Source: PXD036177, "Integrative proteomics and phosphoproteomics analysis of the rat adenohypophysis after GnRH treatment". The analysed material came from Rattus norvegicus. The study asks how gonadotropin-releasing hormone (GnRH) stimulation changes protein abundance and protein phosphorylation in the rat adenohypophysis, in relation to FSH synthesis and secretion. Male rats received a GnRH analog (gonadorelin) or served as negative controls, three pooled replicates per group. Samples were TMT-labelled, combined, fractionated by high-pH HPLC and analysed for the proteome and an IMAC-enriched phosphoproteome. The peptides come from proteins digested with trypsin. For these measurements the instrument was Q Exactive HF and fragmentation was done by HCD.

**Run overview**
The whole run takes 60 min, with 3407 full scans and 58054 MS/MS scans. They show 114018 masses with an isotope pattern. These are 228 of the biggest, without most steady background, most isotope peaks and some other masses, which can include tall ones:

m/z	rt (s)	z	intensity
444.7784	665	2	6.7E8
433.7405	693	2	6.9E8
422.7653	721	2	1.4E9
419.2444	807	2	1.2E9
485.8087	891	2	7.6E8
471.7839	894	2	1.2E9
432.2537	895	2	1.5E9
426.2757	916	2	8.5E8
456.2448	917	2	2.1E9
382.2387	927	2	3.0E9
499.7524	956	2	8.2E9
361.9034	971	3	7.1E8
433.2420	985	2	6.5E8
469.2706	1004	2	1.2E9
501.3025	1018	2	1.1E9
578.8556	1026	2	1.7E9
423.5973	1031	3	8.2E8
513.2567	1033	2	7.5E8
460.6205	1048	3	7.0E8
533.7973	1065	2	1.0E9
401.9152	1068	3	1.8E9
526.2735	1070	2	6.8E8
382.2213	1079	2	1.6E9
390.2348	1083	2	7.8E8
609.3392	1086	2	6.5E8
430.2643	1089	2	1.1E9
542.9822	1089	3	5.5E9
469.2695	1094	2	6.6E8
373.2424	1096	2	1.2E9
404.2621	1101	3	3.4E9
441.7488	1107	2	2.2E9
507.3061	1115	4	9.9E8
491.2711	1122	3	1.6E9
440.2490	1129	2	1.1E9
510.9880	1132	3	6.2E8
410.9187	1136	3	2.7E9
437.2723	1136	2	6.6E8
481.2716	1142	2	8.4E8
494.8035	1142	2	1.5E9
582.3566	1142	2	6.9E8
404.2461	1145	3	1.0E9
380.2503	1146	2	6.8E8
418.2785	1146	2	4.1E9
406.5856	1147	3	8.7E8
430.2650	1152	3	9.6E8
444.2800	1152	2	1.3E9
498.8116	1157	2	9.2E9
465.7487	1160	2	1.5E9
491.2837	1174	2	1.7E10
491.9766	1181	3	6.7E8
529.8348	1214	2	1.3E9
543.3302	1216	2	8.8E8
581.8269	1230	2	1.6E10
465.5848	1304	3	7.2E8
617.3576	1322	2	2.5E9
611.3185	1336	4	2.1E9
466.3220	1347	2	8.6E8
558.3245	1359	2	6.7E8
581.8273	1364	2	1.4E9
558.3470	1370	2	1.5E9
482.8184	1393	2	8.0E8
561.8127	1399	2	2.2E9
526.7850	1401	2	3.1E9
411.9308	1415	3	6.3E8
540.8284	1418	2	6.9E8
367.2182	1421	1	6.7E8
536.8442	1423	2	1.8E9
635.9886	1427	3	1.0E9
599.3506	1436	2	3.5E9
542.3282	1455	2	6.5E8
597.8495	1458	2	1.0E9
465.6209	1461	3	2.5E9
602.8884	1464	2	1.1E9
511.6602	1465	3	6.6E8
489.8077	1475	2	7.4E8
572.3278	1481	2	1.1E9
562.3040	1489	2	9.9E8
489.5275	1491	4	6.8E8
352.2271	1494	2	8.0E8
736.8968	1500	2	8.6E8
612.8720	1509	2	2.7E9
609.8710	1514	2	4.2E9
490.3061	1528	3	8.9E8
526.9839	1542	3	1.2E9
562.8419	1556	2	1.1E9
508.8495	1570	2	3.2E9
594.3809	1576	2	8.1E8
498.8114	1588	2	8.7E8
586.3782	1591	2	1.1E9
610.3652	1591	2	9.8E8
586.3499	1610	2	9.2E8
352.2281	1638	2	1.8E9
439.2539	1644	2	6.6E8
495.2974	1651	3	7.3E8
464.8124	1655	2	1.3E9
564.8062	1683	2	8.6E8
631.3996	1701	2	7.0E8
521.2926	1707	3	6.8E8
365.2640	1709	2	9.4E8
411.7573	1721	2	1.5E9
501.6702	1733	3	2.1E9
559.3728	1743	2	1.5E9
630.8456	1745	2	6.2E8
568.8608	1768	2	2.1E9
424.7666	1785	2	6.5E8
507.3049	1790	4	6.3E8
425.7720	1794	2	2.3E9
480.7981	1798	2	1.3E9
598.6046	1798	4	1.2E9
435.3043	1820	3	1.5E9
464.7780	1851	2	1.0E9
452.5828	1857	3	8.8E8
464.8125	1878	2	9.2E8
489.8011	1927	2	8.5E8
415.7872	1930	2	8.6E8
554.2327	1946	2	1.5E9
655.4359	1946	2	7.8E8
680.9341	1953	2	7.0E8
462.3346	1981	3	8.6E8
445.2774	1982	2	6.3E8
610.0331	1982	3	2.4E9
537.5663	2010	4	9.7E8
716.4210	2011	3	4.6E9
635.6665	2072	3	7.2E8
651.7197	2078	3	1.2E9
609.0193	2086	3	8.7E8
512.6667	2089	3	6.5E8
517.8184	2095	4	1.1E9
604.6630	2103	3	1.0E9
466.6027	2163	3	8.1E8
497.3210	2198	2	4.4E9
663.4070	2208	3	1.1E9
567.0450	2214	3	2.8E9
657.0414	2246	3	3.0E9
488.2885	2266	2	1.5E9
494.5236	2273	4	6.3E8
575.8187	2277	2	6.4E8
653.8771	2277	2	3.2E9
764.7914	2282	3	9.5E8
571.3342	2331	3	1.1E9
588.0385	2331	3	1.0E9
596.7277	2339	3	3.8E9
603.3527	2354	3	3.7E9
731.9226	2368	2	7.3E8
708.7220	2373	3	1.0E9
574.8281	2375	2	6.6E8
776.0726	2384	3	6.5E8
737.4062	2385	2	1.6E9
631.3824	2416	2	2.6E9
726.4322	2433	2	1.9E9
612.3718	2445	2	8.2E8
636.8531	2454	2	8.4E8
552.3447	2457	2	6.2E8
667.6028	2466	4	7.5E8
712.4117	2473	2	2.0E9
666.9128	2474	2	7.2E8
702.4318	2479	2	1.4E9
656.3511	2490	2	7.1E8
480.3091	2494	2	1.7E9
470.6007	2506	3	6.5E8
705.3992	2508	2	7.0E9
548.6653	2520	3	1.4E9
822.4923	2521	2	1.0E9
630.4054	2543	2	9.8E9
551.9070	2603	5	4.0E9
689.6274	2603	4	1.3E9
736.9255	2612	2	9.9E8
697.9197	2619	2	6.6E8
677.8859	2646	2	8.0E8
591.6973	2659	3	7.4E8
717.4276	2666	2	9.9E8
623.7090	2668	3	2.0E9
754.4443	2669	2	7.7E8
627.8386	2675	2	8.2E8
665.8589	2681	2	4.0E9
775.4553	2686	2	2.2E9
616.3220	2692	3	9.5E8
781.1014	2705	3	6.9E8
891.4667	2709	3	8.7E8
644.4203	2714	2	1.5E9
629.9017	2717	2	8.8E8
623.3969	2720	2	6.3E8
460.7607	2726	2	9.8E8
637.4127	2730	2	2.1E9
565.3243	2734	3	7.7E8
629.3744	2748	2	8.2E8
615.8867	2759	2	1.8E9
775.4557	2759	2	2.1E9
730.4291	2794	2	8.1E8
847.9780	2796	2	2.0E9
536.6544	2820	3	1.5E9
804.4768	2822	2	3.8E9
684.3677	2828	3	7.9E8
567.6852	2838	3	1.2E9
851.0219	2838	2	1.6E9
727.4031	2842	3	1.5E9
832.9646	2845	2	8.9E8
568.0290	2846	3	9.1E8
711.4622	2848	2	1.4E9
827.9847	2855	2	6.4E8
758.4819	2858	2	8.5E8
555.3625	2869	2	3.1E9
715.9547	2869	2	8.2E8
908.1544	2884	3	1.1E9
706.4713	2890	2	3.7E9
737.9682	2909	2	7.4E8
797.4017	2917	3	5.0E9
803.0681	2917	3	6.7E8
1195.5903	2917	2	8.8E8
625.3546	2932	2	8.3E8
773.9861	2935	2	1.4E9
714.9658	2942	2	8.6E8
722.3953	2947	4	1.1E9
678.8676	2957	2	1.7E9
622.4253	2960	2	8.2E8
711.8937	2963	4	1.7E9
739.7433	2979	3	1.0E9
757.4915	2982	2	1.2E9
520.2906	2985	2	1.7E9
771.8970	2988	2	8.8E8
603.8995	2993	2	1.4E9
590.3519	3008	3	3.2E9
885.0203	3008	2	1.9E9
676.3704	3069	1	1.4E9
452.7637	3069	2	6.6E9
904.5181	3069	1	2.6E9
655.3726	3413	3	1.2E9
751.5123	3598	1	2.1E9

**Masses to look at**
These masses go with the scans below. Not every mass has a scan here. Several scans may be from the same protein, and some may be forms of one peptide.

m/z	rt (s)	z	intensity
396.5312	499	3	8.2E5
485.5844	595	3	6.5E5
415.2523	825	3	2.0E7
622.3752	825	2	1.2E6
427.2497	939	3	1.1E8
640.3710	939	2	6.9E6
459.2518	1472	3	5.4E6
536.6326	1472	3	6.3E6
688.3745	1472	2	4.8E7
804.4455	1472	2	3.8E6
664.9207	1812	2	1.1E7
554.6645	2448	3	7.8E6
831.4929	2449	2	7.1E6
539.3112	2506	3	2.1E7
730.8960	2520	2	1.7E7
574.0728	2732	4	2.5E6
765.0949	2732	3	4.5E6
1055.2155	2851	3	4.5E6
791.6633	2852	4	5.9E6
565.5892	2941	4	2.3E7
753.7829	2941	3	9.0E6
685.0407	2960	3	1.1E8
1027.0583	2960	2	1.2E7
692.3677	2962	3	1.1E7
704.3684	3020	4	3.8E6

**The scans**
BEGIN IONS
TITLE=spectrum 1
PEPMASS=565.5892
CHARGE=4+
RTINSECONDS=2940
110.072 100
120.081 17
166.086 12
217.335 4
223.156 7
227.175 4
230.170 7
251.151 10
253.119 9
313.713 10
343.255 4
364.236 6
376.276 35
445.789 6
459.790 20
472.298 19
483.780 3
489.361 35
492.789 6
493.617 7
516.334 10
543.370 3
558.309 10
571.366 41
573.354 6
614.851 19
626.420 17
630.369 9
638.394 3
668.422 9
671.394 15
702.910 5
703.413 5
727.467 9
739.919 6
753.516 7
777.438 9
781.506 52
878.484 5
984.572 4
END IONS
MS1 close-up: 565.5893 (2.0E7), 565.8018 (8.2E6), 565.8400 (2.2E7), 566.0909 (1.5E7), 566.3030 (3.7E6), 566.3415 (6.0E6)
Sequence: (tmt)-IEVPLHLLMEQTHLK(tmt) - 99%
Fragment matches: 110.072 -> Imm-H, 223.156 -> LH-CO internal, 227.175 -> LL internal, 230.170 -> whole tag, 251.151 -> LH internal, 313.713 -> y(3)++, 343.255 -> b(1), 364.236 -> y(4)++, 376.276 -> y(1), 459.790 -> b(6)++, 472.298 -> b(2), 483.780 -> y(6)-H2O++, 489.361 -> y(2), 492.789 -> y(6)++, 493.617 -> y(10)+++, 543.370 -> a(3), 558.309 -> y(7)++, 571.366 -> b(3), 614.851 -> y(8)++, 626.420 -> y(3), 638.394 -> b(9)++, 668.422 -> b(4), 671.394 -> y(9)++, 702.910 -> b(10)++, 703.413 -> b(10)++ 13C, 727.467 -> y(4), 739.919 -> y(10)++, 781.506 -> b(5), 984.572 -> y(6)

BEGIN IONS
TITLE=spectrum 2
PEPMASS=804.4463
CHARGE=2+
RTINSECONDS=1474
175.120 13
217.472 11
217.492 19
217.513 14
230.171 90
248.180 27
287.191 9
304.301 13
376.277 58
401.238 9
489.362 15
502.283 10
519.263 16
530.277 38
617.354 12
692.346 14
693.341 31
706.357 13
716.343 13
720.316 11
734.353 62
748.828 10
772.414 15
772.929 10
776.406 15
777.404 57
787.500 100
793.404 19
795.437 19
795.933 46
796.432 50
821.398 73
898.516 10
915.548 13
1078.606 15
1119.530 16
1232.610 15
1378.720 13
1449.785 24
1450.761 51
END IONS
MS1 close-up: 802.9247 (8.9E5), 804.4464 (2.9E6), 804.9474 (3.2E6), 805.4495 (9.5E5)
Sequence: (tmt)-GNEYQPSNIK(tmt) - 99%
Fragment matches: 230.171 -> whole tag, 287.191 -> b(1), 376.277 -> y(1), 401.238 -> b(2), 489.362 -> y(2), 502.283 -> a(3), 530.277 -> b(3), 693.341 -> b(4), 787.500 -> y(5), 793.404 -> a(5), 795.437 -> prec-H2O++, 795.933 -> prec-NH3++, 796.432 -> prec-NH3++ 13C, 821.398 -> b(5), 898.516 -> y(6)-NH3, 915.548 -> y(6), 1078.606 -> y(7), 1119.530 -> b(8), 1232.610 -> b(9)

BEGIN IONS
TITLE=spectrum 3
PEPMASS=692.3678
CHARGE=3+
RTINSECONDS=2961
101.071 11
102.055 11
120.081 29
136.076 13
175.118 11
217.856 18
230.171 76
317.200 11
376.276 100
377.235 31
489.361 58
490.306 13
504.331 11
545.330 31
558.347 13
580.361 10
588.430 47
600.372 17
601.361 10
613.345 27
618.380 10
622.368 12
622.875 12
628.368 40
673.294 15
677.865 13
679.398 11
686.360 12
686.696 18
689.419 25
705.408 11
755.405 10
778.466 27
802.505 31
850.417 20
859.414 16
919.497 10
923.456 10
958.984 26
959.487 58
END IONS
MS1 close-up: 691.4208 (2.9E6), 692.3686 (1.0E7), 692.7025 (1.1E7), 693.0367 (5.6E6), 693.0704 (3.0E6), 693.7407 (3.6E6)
Sequence: (tmt)-SQFEELC(cam)AELLQK(tmt) with a sodium ion in place of a proton (+21.982 Da) (unlocalised) - 25%
Fragment matches: 101.071 -> Imm-Q, 102.055 -> Imm-E, 120.081 -> Imm-F, 230.171 -> whole tag, 317.200 -> b(1), 376.276 -> y(1), 504.331 -> y(2), 613.345 -> y(8)++, 677.865 -> y(9)++, 686.360 -> prec-H2O+++, 686.696 -> prec-NH3+++, 850.417 -> b(5)

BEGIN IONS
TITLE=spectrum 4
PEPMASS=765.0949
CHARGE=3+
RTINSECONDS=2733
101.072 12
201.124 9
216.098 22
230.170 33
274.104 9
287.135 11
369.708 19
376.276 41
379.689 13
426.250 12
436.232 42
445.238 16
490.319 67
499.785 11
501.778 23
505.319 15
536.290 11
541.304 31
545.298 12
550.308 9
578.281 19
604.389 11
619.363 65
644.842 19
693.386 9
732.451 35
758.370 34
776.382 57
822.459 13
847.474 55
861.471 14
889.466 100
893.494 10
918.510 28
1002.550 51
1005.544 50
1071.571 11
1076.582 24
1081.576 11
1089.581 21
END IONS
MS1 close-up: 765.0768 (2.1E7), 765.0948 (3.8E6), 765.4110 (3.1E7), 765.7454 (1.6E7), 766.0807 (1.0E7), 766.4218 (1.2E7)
Sequence: (tmt)-VNTHGIFTISTASMVEK(tmt) - 99%
Fragment matches: 230.170 -> whole tag, 369.708 -> b(5)++, 376.276 -> y(1), 426.250 -> b(6)++, 499.785 -> b(7)++, 505.319 -> y(2), 541.304 -> b(8)-H2O++, 550.308 -> b(8)++, 604.389 -> y(3), 822.459 -> y(5), 893.494 -> y(6), 1081.576 -> y(8)
Probably mixed in: (tmt)-TC(cam)SPTILSQASADLENK(tmt) [z=3] - 490.319 -> y(2), 578.281 -> b(3), 619.363 -> y(3), 776.382 -> b(5), 847.474 -> y(5), 889.466 -> b(6), 918.510 -> y(6), 1002.550 -> b(7), 1005.544 -> y(7), 1076.582 -> y(8), 1089.581 -> b(8)

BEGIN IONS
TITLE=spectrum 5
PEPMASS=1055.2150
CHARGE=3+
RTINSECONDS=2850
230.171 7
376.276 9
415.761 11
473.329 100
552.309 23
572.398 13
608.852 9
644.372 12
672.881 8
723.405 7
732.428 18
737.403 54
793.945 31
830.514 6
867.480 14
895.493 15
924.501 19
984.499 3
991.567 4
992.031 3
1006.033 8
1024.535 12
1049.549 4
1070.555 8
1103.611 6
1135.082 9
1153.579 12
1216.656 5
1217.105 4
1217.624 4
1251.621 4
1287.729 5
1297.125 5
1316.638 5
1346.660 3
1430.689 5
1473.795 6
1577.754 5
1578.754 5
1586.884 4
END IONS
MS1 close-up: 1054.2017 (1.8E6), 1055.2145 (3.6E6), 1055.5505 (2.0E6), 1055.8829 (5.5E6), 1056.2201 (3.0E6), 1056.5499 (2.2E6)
Sequence: (tmt)-K(tmt)QDSADLAGEIFNYEEYC(cam)VPK(tmt) - 99%
Fragment matches: 230.171 -> whole tag, 376.276 -> y(1), 415.761 -> b(3)++, 473.329 -> y(2), 552.309 -> b(6)++, 572.398 -> y(3), 608.852 -> b(7)++, 644.372 -> b(8)++, 672.881 -> b(9)++, 732.428 -> y(4), 737.403 -> b(10)++, 793.945 -> b(11)++, 830.514 -> b(3), 867.480 -> b(12)++, 895.493 -> y(5), 924.501 -> b(13)++, 1006.033 -> b(14)++, 1024.535 -> y(6), 1049.549 -> prec-NH3+++, 1070.555 -> b(15)++, 1103.611 -> b(6), 1135.082 -> b(16)++, 1153.579 -> y(7), 1287.729 -> b(8), 1316.638 -> y(8), 1430.689 -> y(9), 1473.795 -> b(10), 1577.754 -> y(10), 1578.754 -> y(10) 13C, 1586.884 -> b(11)

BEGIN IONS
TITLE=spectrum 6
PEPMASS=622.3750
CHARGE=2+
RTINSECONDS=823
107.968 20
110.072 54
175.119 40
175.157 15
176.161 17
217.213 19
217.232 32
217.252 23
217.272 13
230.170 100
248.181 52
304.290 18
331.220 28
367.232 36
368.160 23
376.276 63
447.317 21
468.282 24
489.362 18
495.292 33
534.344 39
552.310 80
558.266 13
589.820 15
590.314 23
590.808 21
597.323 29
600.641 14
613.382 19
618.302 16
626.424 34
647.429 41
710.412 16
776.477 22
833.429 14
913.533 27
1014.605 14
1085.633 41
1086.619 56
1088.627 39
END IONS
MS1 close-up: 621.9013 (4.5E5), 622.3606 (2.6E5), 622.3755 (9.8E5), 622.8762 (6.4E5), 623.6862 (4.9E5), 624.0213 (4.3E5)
Sequence: (tmt)-THEISAK(tmt) - 99%
Fragment matches: 110.072 -> Imm-H, 230.170 -> whole tag, 331.220 -> b(1), 376.276 -> y(1), 447.317 -> y(2), 468.282 -> b(2), 534.344 -> y(3), 597.323 -> b(3), 613.382 -> prec-H2O++, 647.429 -> y(4), 710.412 -> b(4), 776.477 -> y(5), 913.533 -> y(6)

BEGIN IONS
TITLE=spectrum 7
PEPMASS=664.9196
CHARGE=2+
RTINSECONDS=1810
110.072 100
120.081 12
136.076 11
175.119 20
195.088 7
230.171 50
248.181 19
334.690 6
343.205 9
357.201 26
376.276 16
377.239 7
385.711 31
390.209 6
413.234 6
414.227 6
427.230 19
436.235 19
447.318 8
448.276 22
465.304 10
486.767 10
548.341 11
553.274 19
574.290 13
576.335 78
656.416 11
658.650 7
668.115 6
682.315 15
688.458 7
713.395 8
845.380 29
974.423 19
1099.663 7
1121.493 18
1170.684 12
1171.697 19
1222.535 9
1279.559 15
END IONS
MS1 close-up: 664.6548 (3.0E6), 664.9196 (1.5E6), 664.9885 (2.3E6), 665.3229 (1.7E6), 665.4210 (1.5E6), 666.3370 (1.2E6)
Sequence: (tmt)-PTNVQLAK(tmt) - 65%
Fragment matches: 230.171 -> whole tag, 376.276 -> y(1), 447.318 -> y(2), 656.416 -> prec-NH3++, 688.458 -> y(4)

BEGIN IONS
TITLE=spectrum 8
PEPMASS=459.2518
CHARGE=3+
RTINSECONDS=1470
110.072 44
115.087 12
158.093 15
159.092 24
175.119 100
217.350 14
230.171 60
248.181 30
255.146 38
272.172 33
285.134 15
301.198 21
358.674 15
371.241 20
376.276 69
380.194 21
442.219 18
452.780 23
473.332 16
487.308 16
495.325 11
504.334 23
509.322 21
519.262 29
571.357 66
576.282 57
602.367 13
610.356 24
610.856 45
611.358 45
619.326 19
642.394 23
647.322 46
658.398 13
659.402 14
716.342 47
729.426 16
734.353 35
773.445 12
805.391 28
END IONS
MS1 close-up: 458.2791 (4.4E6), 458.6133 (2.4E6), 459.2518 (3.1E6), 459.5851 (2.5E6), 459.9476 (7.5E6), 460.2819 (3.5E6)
Sequence: (tmt)-SSDGASALSVPR - 99%
Fragment matches: 158.093 -> y(1)-NH3, 175.119 -> y(1), 230.171 -> whole tag, 255.146 -> y(2)-NH3, 272.172 -> y(2), 371.241 -> y(3), 519.262 -> b(3), 571.357 -> y(5), 576.282 -> b(4), 619.326 -> a(5), 642.394 -> y(6), 647.322 -> b(5), 716.342 -> b(6)-H2O, 729.426 -> y(7), 734.353 -> b(6), 805.391 -> b(7)

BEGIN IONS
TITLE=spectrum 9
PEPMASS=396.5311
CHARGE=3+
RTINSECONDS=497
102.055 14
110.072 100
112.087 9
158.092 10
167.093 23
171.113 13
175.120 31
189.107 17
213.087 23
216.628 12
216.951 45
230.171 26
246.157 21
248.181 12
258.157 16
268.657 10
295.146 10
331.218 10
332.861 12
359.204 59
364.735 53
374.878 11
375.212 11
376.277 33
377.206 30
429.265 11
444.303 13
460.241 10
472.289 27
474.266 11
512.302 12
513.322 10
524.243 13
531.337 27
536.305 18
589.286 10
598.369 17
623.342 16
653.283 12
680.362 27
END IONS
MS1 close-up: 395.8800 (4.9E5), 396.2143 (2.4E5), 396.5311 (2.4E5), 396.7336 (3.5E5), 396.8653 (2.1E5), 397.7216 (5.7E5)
Sequence: (tmt)-M(ox)M(ox)EAFAAR - 90%
Fragment matches: 102.055 -> Imm-E, 112.087 -> Imm-R-NH3, 158.092 -> y(1)-NH3, 175.120 -> y(1), 230.171 -> whole tag, 246.157 -> y(2), 377.206 -> b(1), 460.241 -> b(2)-CH4SO, 524.243 -> b(2), 589.286 -> b(3)-CH4SO, 653.283 -> b(3)

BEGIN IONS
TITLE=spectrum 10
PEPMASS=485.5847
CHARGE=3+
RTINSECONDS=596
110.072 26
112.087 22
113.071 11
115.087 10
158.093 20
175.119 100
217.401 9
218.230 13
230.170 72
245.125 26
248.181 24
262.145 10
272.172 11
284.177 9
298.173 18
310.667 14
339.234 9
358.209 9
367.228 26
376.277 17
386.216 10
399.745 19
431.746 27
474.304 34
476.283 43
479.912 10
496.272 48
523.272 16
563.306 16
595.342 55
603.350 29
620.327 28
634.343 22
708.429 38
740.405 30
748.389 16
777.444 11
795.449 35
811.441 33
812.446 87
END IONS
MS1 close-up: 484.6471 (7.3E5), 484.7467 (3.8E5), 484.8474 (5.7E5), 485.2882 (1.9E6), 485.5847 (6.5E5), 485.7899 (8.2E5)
Sequence: (tmt)-MTTANSPHNPR - 99%
Fragment matches: 110.072 -> Imm-H, 112.087 -> Imm-R-NH3, 158.093 -> y(1)-NH3, 175.119 -> y(1), 230.170 -> whole tag, 272.172 -> y(2), 310.667 -> y(5)++, 386.216 -> y(3), 479.912 -> prec-NH3+++, 523.272 -> y(4), 563.306 -> b(3), 620.327 -> y(5), 634.343 -> b(4), 748.389 -> b(5)

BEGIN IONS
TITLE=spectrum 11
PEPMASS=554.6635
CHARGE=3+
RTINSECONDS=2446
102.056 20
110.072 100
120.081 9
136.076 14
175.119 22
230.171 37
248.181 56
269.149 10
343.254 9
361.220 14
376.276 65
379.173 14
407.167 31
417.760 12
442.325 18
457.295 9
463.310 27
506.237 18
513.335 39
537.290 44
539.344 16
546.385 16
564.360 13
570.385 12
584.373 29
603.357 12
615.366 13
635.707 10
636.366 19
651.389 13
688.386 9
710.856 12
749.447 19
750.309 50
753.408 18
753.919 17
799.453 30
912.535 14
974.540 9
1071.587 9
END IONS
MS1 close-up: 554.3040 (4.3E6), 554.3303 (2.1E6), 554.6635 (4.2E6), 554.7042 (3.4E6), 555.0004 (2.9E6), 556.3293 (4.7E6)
Sequence: (tmt)-LVLPTEESTSK(tmt) - 99%
Fragment matches: 102.056 -> Imm-E, 230.171 -> whole tag, 343.254 -> b(1), 376.276 -> y(1), 442.325 -> b(2), 463.310 -> y(2), 564.360 -> y(3), 651.389 -> y(4)

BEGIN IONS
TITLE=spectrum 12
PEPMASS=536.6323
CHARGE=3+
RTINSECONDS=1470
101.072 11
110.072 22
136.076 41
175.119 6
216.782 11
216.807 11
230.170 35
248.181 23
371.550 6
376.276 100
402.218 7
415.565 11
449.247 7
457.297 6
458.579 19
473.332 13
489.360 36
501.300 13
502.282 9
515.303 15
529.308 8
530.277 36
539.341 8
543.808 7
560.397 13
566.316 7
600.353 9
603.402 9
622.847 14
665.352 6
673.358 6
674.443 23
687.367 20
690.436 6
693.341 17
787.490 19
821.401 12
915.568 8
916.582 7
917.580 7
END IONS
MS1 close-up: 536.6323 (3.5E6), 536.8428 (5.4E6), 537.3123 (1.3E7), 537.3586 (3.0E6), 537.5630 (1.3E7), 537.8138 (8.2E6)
The same neutral mass as scan 2, in a different charge state and at about the same time. The peaks in common include scan 2's b(3), b(4), b(5), y(1), y(2) and y(5).
Sequence: (tmt)-GNEYQPSNIK(tmt) - 99%
Fragment matches: 101.072 -> Imm-Q, 136.076 -> Imm-Y, 230.170 -> whole tag, 376.276 -> y(1), 489.360 -> y(2), 502.282 -> a(3), 530.277 -> b(3), 603.402 -> y(3), 690.436 -> y(4), 693.341 -> b(4), 787.490 -> y(5), 821.401 -> b(5)

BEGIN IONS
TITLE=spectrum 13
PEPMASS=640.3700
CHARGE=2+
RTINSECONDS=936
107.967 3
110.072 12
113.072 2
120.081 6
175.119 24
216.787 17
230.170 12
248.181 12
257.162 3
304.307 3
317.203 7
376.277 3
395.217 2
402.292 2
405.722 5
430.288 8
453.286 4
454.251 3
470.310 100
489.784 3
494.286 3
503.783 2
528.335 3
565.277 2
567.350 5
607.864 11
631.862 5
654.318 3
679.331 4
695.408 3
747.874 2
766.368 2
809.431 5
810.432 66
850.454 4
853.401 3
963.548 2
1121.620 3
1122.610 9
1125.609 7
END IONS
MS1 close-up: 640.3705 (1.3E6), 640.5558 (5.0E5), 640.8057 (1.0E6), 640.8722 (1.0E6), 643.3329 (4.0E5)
Sequence: (tmt)-SLHQDPVVR - 99%
Fragment matches: 110.072 -> Imm-H, 175.119 -> y(1), 230.170 -> whole tag, 257.162 -> y(2)-NH3, 317.203 -> b(1), 402.292 -> a(2), 405.722 -> b(5)++, 430.288 -> b(2), 453.286 -> y(4)-NH3, 454.251 -> b(6)++, 470.310 -> y(4), 503.783 -> b(7)++, 567.350 -> b(3), 631.862 -> prec-NH3++, 695.408 -> b(4), 810.432 -> b(5), 850.454 -> y(7), 963.548 -> y(8)

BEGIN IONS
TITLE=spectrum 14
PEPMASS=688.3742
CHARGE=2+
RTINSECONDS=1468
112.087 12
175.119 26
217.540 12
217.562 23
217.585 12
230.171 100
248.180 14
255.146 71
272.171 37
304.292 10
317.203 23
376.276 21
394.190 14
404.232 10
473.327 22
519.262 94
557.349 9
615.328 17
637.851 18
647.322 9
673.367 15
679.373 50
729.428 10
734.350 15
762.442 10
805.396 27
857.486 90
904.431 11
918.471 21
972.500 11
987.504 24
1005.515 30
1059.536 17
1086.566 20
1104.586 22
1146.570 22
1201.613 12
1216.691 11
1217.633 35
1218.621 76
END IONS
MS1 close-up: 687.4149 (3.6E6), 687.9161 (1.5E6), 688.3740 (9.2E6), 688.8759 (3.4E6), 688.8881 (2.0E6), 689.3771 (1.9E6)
The same neutral mass as scan 8, in a different charge state and at about the same time. Shared peaks include scan 8's b(3), b(5), b(6), b(7), y(1), y(2) and y(7).
Sequence: (tmt)-SSDGASALSVPR - 99%
Fragment matches: 112.087 -> Imm-R-NH3, 175.119 -> y(1), 230.171 -> whole tag, 255.146 -> y(2)-NH3, 272.171 -> y(2), 317.203 -> b(1), 404.232 -> b(2), 519.262 -> b(3), 647.322 -> b(5), 679.373 -> prec-H2O++, 729.428 -> y(7), 734.350 -> b(6), 805.396 -> b(7), 857.486 -> y(9), 918.471 -> b(8), 972.500 -> y(10), 987.504 -> b(9)-H2O, 1005.515 -> b(9), 1059.536 -> y(11), 1086.566 -> b(10)-H2O, 1104.586 -> b(10), 1201.613 -> b(11)

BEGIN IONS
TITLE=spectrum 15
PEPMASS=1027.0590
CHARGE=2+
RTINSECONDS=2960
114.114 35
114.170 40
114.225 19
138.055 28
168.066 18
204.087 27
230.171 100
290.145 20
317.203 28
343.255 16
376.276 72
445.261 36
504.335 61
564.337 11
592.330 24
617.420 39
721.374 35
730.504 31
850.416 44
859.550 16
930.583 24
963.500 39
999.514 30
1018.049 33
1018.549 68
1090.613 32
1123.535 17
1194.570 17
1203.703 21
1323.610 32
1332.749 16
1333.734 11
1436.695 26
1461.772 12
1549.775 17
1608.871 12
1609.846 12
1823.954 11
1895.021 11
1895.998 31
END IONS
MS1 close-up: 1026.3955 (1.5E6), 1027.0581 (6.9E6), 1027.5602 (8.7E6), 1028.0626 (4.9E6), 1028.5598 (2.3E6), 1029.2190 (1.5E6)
Sequence: (tmt)-SQFEELC(cam)AELLQK(tmt) - 99%
Fragment matches: 230.171 -> whole tag, 317.203 -> b(1), 376.276 -> y(1), 445.261 -> b(2), 504.335 -> y(2), 564.337 -> a(3), 592.330 -> b(3), 617.420 -> y(3), 721.374 -> b(4), 730.504 -> y(4), 850.416 -> b(5), 859.550 -> y(5), 930.583 -> y(6), 963.500 -> b(6), 1018.049 -> prec-H2O++, 1018.549 -> prec-NH3++, 1090.613 -> y(7), 1123.535 -> b(7), 1194.570 -> b(8), 1203.703 -> y(8), 1323.610 -> b(9), 1332.749 -> y(9), 1436.695 -> b(10), 1461.772 -> y(10), 1549.775 -> b(11)

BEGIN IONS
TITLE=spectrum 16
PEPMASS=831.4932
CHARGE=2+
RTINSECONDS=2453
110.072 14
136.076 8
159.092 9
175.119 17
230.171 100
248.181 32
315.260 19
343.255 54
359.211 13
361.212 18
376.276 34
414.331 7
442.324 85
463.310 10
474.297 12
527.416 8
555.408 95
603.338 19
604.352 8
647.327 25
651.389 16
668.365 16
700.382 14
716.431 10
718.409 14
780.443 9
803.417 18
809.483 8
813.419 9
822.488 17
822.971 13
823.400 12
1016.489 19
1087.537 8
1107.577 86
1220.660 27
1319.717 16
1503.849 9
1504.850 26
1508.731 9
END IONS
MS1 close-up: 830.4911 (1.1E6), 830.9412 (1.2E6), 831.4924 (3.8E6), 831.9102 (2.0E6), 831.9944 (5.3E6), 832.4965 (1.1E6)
The same neutral mass as scan 11, in a different charge state and at about the same time. Recurring here: that scan's b(1), b(2), y(1), y(2) and y(4).
Sequence: (tmt)-LVLPTEESTSK(tmt) - 99%
Fragment matches: 230.171 -> whole tag, 315.260 -> a(1), 343.255 -> b(1), 376.276 -> y(1), 414.331 -> a(2), 442.324 -> b(2), 463.310 -> y(2), 527.416 -> a(3), 555.408 -> b(3), 651.389 -> y(4), 822.488 -> prec-H2O++, 822.971 -> prec-NH3++, 1107.577 -> y(8), 1220.660 -> y(9), 1319.717 -> y(10)

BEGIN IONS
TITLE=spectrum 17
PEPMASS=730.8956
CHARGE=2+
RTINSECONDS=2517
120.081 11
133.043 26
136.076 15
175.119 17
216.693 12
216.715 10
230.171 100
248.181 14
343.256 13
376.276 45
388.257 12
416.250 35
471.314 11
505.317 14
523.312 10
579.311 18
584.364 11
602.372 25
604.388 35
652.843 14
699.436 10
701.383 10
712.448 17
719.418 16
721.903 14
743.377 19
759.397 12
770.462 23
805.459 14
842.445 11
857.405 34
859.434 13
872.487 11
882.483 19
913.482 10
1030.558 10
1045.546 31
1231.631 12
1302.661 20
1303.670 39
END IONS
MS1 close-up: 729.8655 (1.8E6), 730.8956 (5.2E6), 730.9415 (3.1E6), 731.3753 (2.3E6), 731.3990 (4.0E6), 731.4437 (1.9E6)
Sequence: (tmt)-WYYDVEK(tmt) - 99%
Fragment matches: 136.076 -> Imm-Y, 230.171 -> whole tag, 376.276 -> y(1), 388.257 -> a(1), 416.250 -> b(1), 505.317 -> y(2), 579.311 -> b(2), 604.388 -> y(3), 719.418 -> y(4), 721.903 -> prec-H2O++, 857.405 -> b(4), 882.483 -> y(5), 1045.546 -> y(6)
Probably mixed in: (tmt)-ALTSPAC(cam)AC(cam)SALQVEVER [z=3] - 175.119 -> y(1), 602.372 -> b(4), 759.397 -> y(6), 770.462 -> b(6), 872.487 -> y(7), 1030.558 -> y(9)

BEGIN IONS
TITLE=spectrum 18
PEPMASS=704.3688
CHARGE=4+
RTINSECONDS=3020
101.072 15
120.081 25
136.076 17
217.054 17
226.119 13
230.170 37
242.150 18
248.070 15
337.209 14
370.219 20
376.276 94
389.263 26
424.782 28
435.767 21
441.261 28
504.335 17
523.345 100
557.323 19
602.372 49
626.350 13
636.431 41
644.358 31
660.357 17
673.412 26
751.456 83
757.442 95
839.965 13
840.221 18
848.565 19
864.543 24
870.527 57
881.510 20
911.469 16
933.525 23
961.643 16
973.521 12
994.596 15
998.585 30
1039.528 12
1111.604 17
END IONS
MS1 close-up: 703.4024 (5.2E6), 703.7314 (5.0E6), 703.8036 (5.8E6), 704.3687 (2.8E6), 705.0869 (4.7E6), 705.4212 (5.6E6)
Sequence: (tmt)-GPFELEAFYSDPQAVPYPEAK(tmt) at M+1 - 85%
Fragment matches: 101.072 -> Imm-Q, 120.081 -> Imm-F, 136.076 -> Imm-Y, 230.170 -> whole tag, 337.209 -> y(4)++, 376.276 -> y(1), 660.357 -> b(4), 673.412 -> y(4), 933.525 -> y(6), 973.521 -> b(7)

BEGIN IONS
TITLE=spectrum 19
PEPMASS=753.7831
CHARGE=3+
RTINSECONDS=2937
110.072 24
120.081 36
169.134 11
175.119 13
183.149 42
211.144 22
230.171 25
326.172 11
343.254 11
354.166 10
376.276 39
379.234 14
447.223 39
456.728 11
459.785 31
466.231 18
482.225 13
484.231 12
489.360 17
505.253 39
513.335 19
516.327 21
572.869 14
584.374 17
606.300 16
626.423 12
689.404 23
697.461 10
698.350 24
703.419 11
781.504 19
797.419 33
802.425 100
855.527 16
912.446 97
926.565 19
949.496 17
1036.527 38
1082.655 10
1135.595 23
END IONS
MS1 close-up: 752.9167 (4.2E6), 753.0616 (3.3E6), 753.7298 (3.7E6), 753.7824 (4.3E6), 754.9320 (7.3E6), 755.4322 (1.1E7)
The same neutral mass as scan 1, at another charge and at about the same time. The peaks in common include that scan's b(1), b(5), b(6)++, y(1), y(2) and y(3).
Sequence: (tmt)-IEVPLHLLMEQTHLK(tmt) - 99%
Fragment matches: 110.072 -> Imm-H, 230.171 -> whole tag, 326.172 -> EVP internal, 343.254 -> b(1), 376.276 -> y(1), 459.785 -> b(6)++, 489.360 -> y(2), 516.327 -> b(7)++, 572.869 -> b(8)++, 626.423 -> y(3), 781.504 -> b(5), 855.527 -> y(5)

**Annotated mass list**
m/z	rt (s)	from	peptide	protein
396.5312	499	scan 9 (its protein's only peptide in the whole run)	(tmt)-M(ox)M(ox)EAFAAR	Cyth4 (rests on one peptide)
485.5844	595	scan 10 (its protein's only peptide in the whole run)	(tmt)-MTTANSPHNPR	Rnls (rests on one peptide)
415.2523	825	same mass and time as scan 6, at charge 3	(tmt)-THEISAK(tmt)	Hsph1
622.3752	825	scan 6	(tmt)-THEISAK(tmt)	Hsph1
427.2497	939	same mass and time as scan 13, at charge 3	(tmt)-SLHQDPVVR	Hsph1
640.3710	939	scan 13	(tmt)-SLHQDPVVR	Hsph1
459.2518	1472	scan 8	(tmt)-SSDGASALSVPR	Spint2
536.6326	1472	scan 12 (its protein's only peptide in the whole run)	(tmt)-GNEYQPSNIK(tmt)	Mrpl34 (rests on one peptide)
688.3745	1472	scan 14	(tmt)-SSDGASALSVPR	Spint2
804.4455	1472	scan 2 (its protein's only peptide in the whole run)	(tmt)-GNEYQPSNIK(tmt)	Mrpl34 (rests on one peptide)
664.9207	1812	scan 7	(tmt)-PTNVQLAK(tmt) (uncertain)	Vwa8, if the peptide is right
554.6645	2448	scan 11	(tmt)-LVLPTEESTSK(tmt)	Vwa8
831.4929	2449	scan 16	(tmt)-LVLPTEESTSK(tmt)	Vwa8
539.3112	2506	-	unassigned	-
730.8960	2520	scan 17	(tmt)-WYYDVEK(tmt)	Spint2
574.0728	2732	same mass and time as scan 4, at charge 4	(tmt)-VNTHGIFTISTASMVEK(tmt)	Hsph1
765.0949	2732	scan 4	(tmt)-VNTHGIFTISTASMVEK(tmt)	Hsph1
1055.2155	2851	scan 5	(tmt)-K(tmt)QDSADLAGEIFNYEEYC(cam)VPK(tmt)	Spint2
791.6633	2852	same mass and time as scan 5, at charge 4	(tmt)-K(tmt)QDSADLAGEIFNYEEYC(cam)VPK(tmt)	Spint2
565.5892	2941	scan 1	(tmt)-IEVPLHLLMEQTHLK(tmt)	Hsph1
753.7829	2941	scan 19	(tmt)-IEVPLHLLMEQTHLK(tmt)	Hsph1
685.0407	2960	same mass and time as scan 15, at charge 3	(tmt)-SQFEELC(cam)AELLQK(tmt)	Hsph1
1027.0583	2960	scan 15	(tmt)-SQFEELC(cam)AELLQK(tmt)	Hsph1
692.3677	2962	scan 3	(tmt)-SQFEELC(cam)AELLQK(tmt) with a sodium ion in place of a proton (+21.982 Da) (unlocalised) (only a guess)	Hsph1, if the peptide is right
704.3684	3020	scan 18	(tmt)-GPFELEAFYSDPQAVPYPEAK(tmt) at M+1	Hsph1

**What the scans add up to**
- Scans 1, 4, 6, 13, 15, 18 and 19: 6 peptides of Heat shock protein 105 kDa (Hsph1, Q66HA8). These scans cover residues 304-331, 438-458, 484-500 and 774-789 of its 858 residues. Scan 3 may belong here too.
- Scans 5, 8, 14 and 17: 3 peptides of Kunitz-type protease inhibitor 2 (Spint2, G3V8S0). These scans cover residues 110-142 and 155-161 of its 258 residues.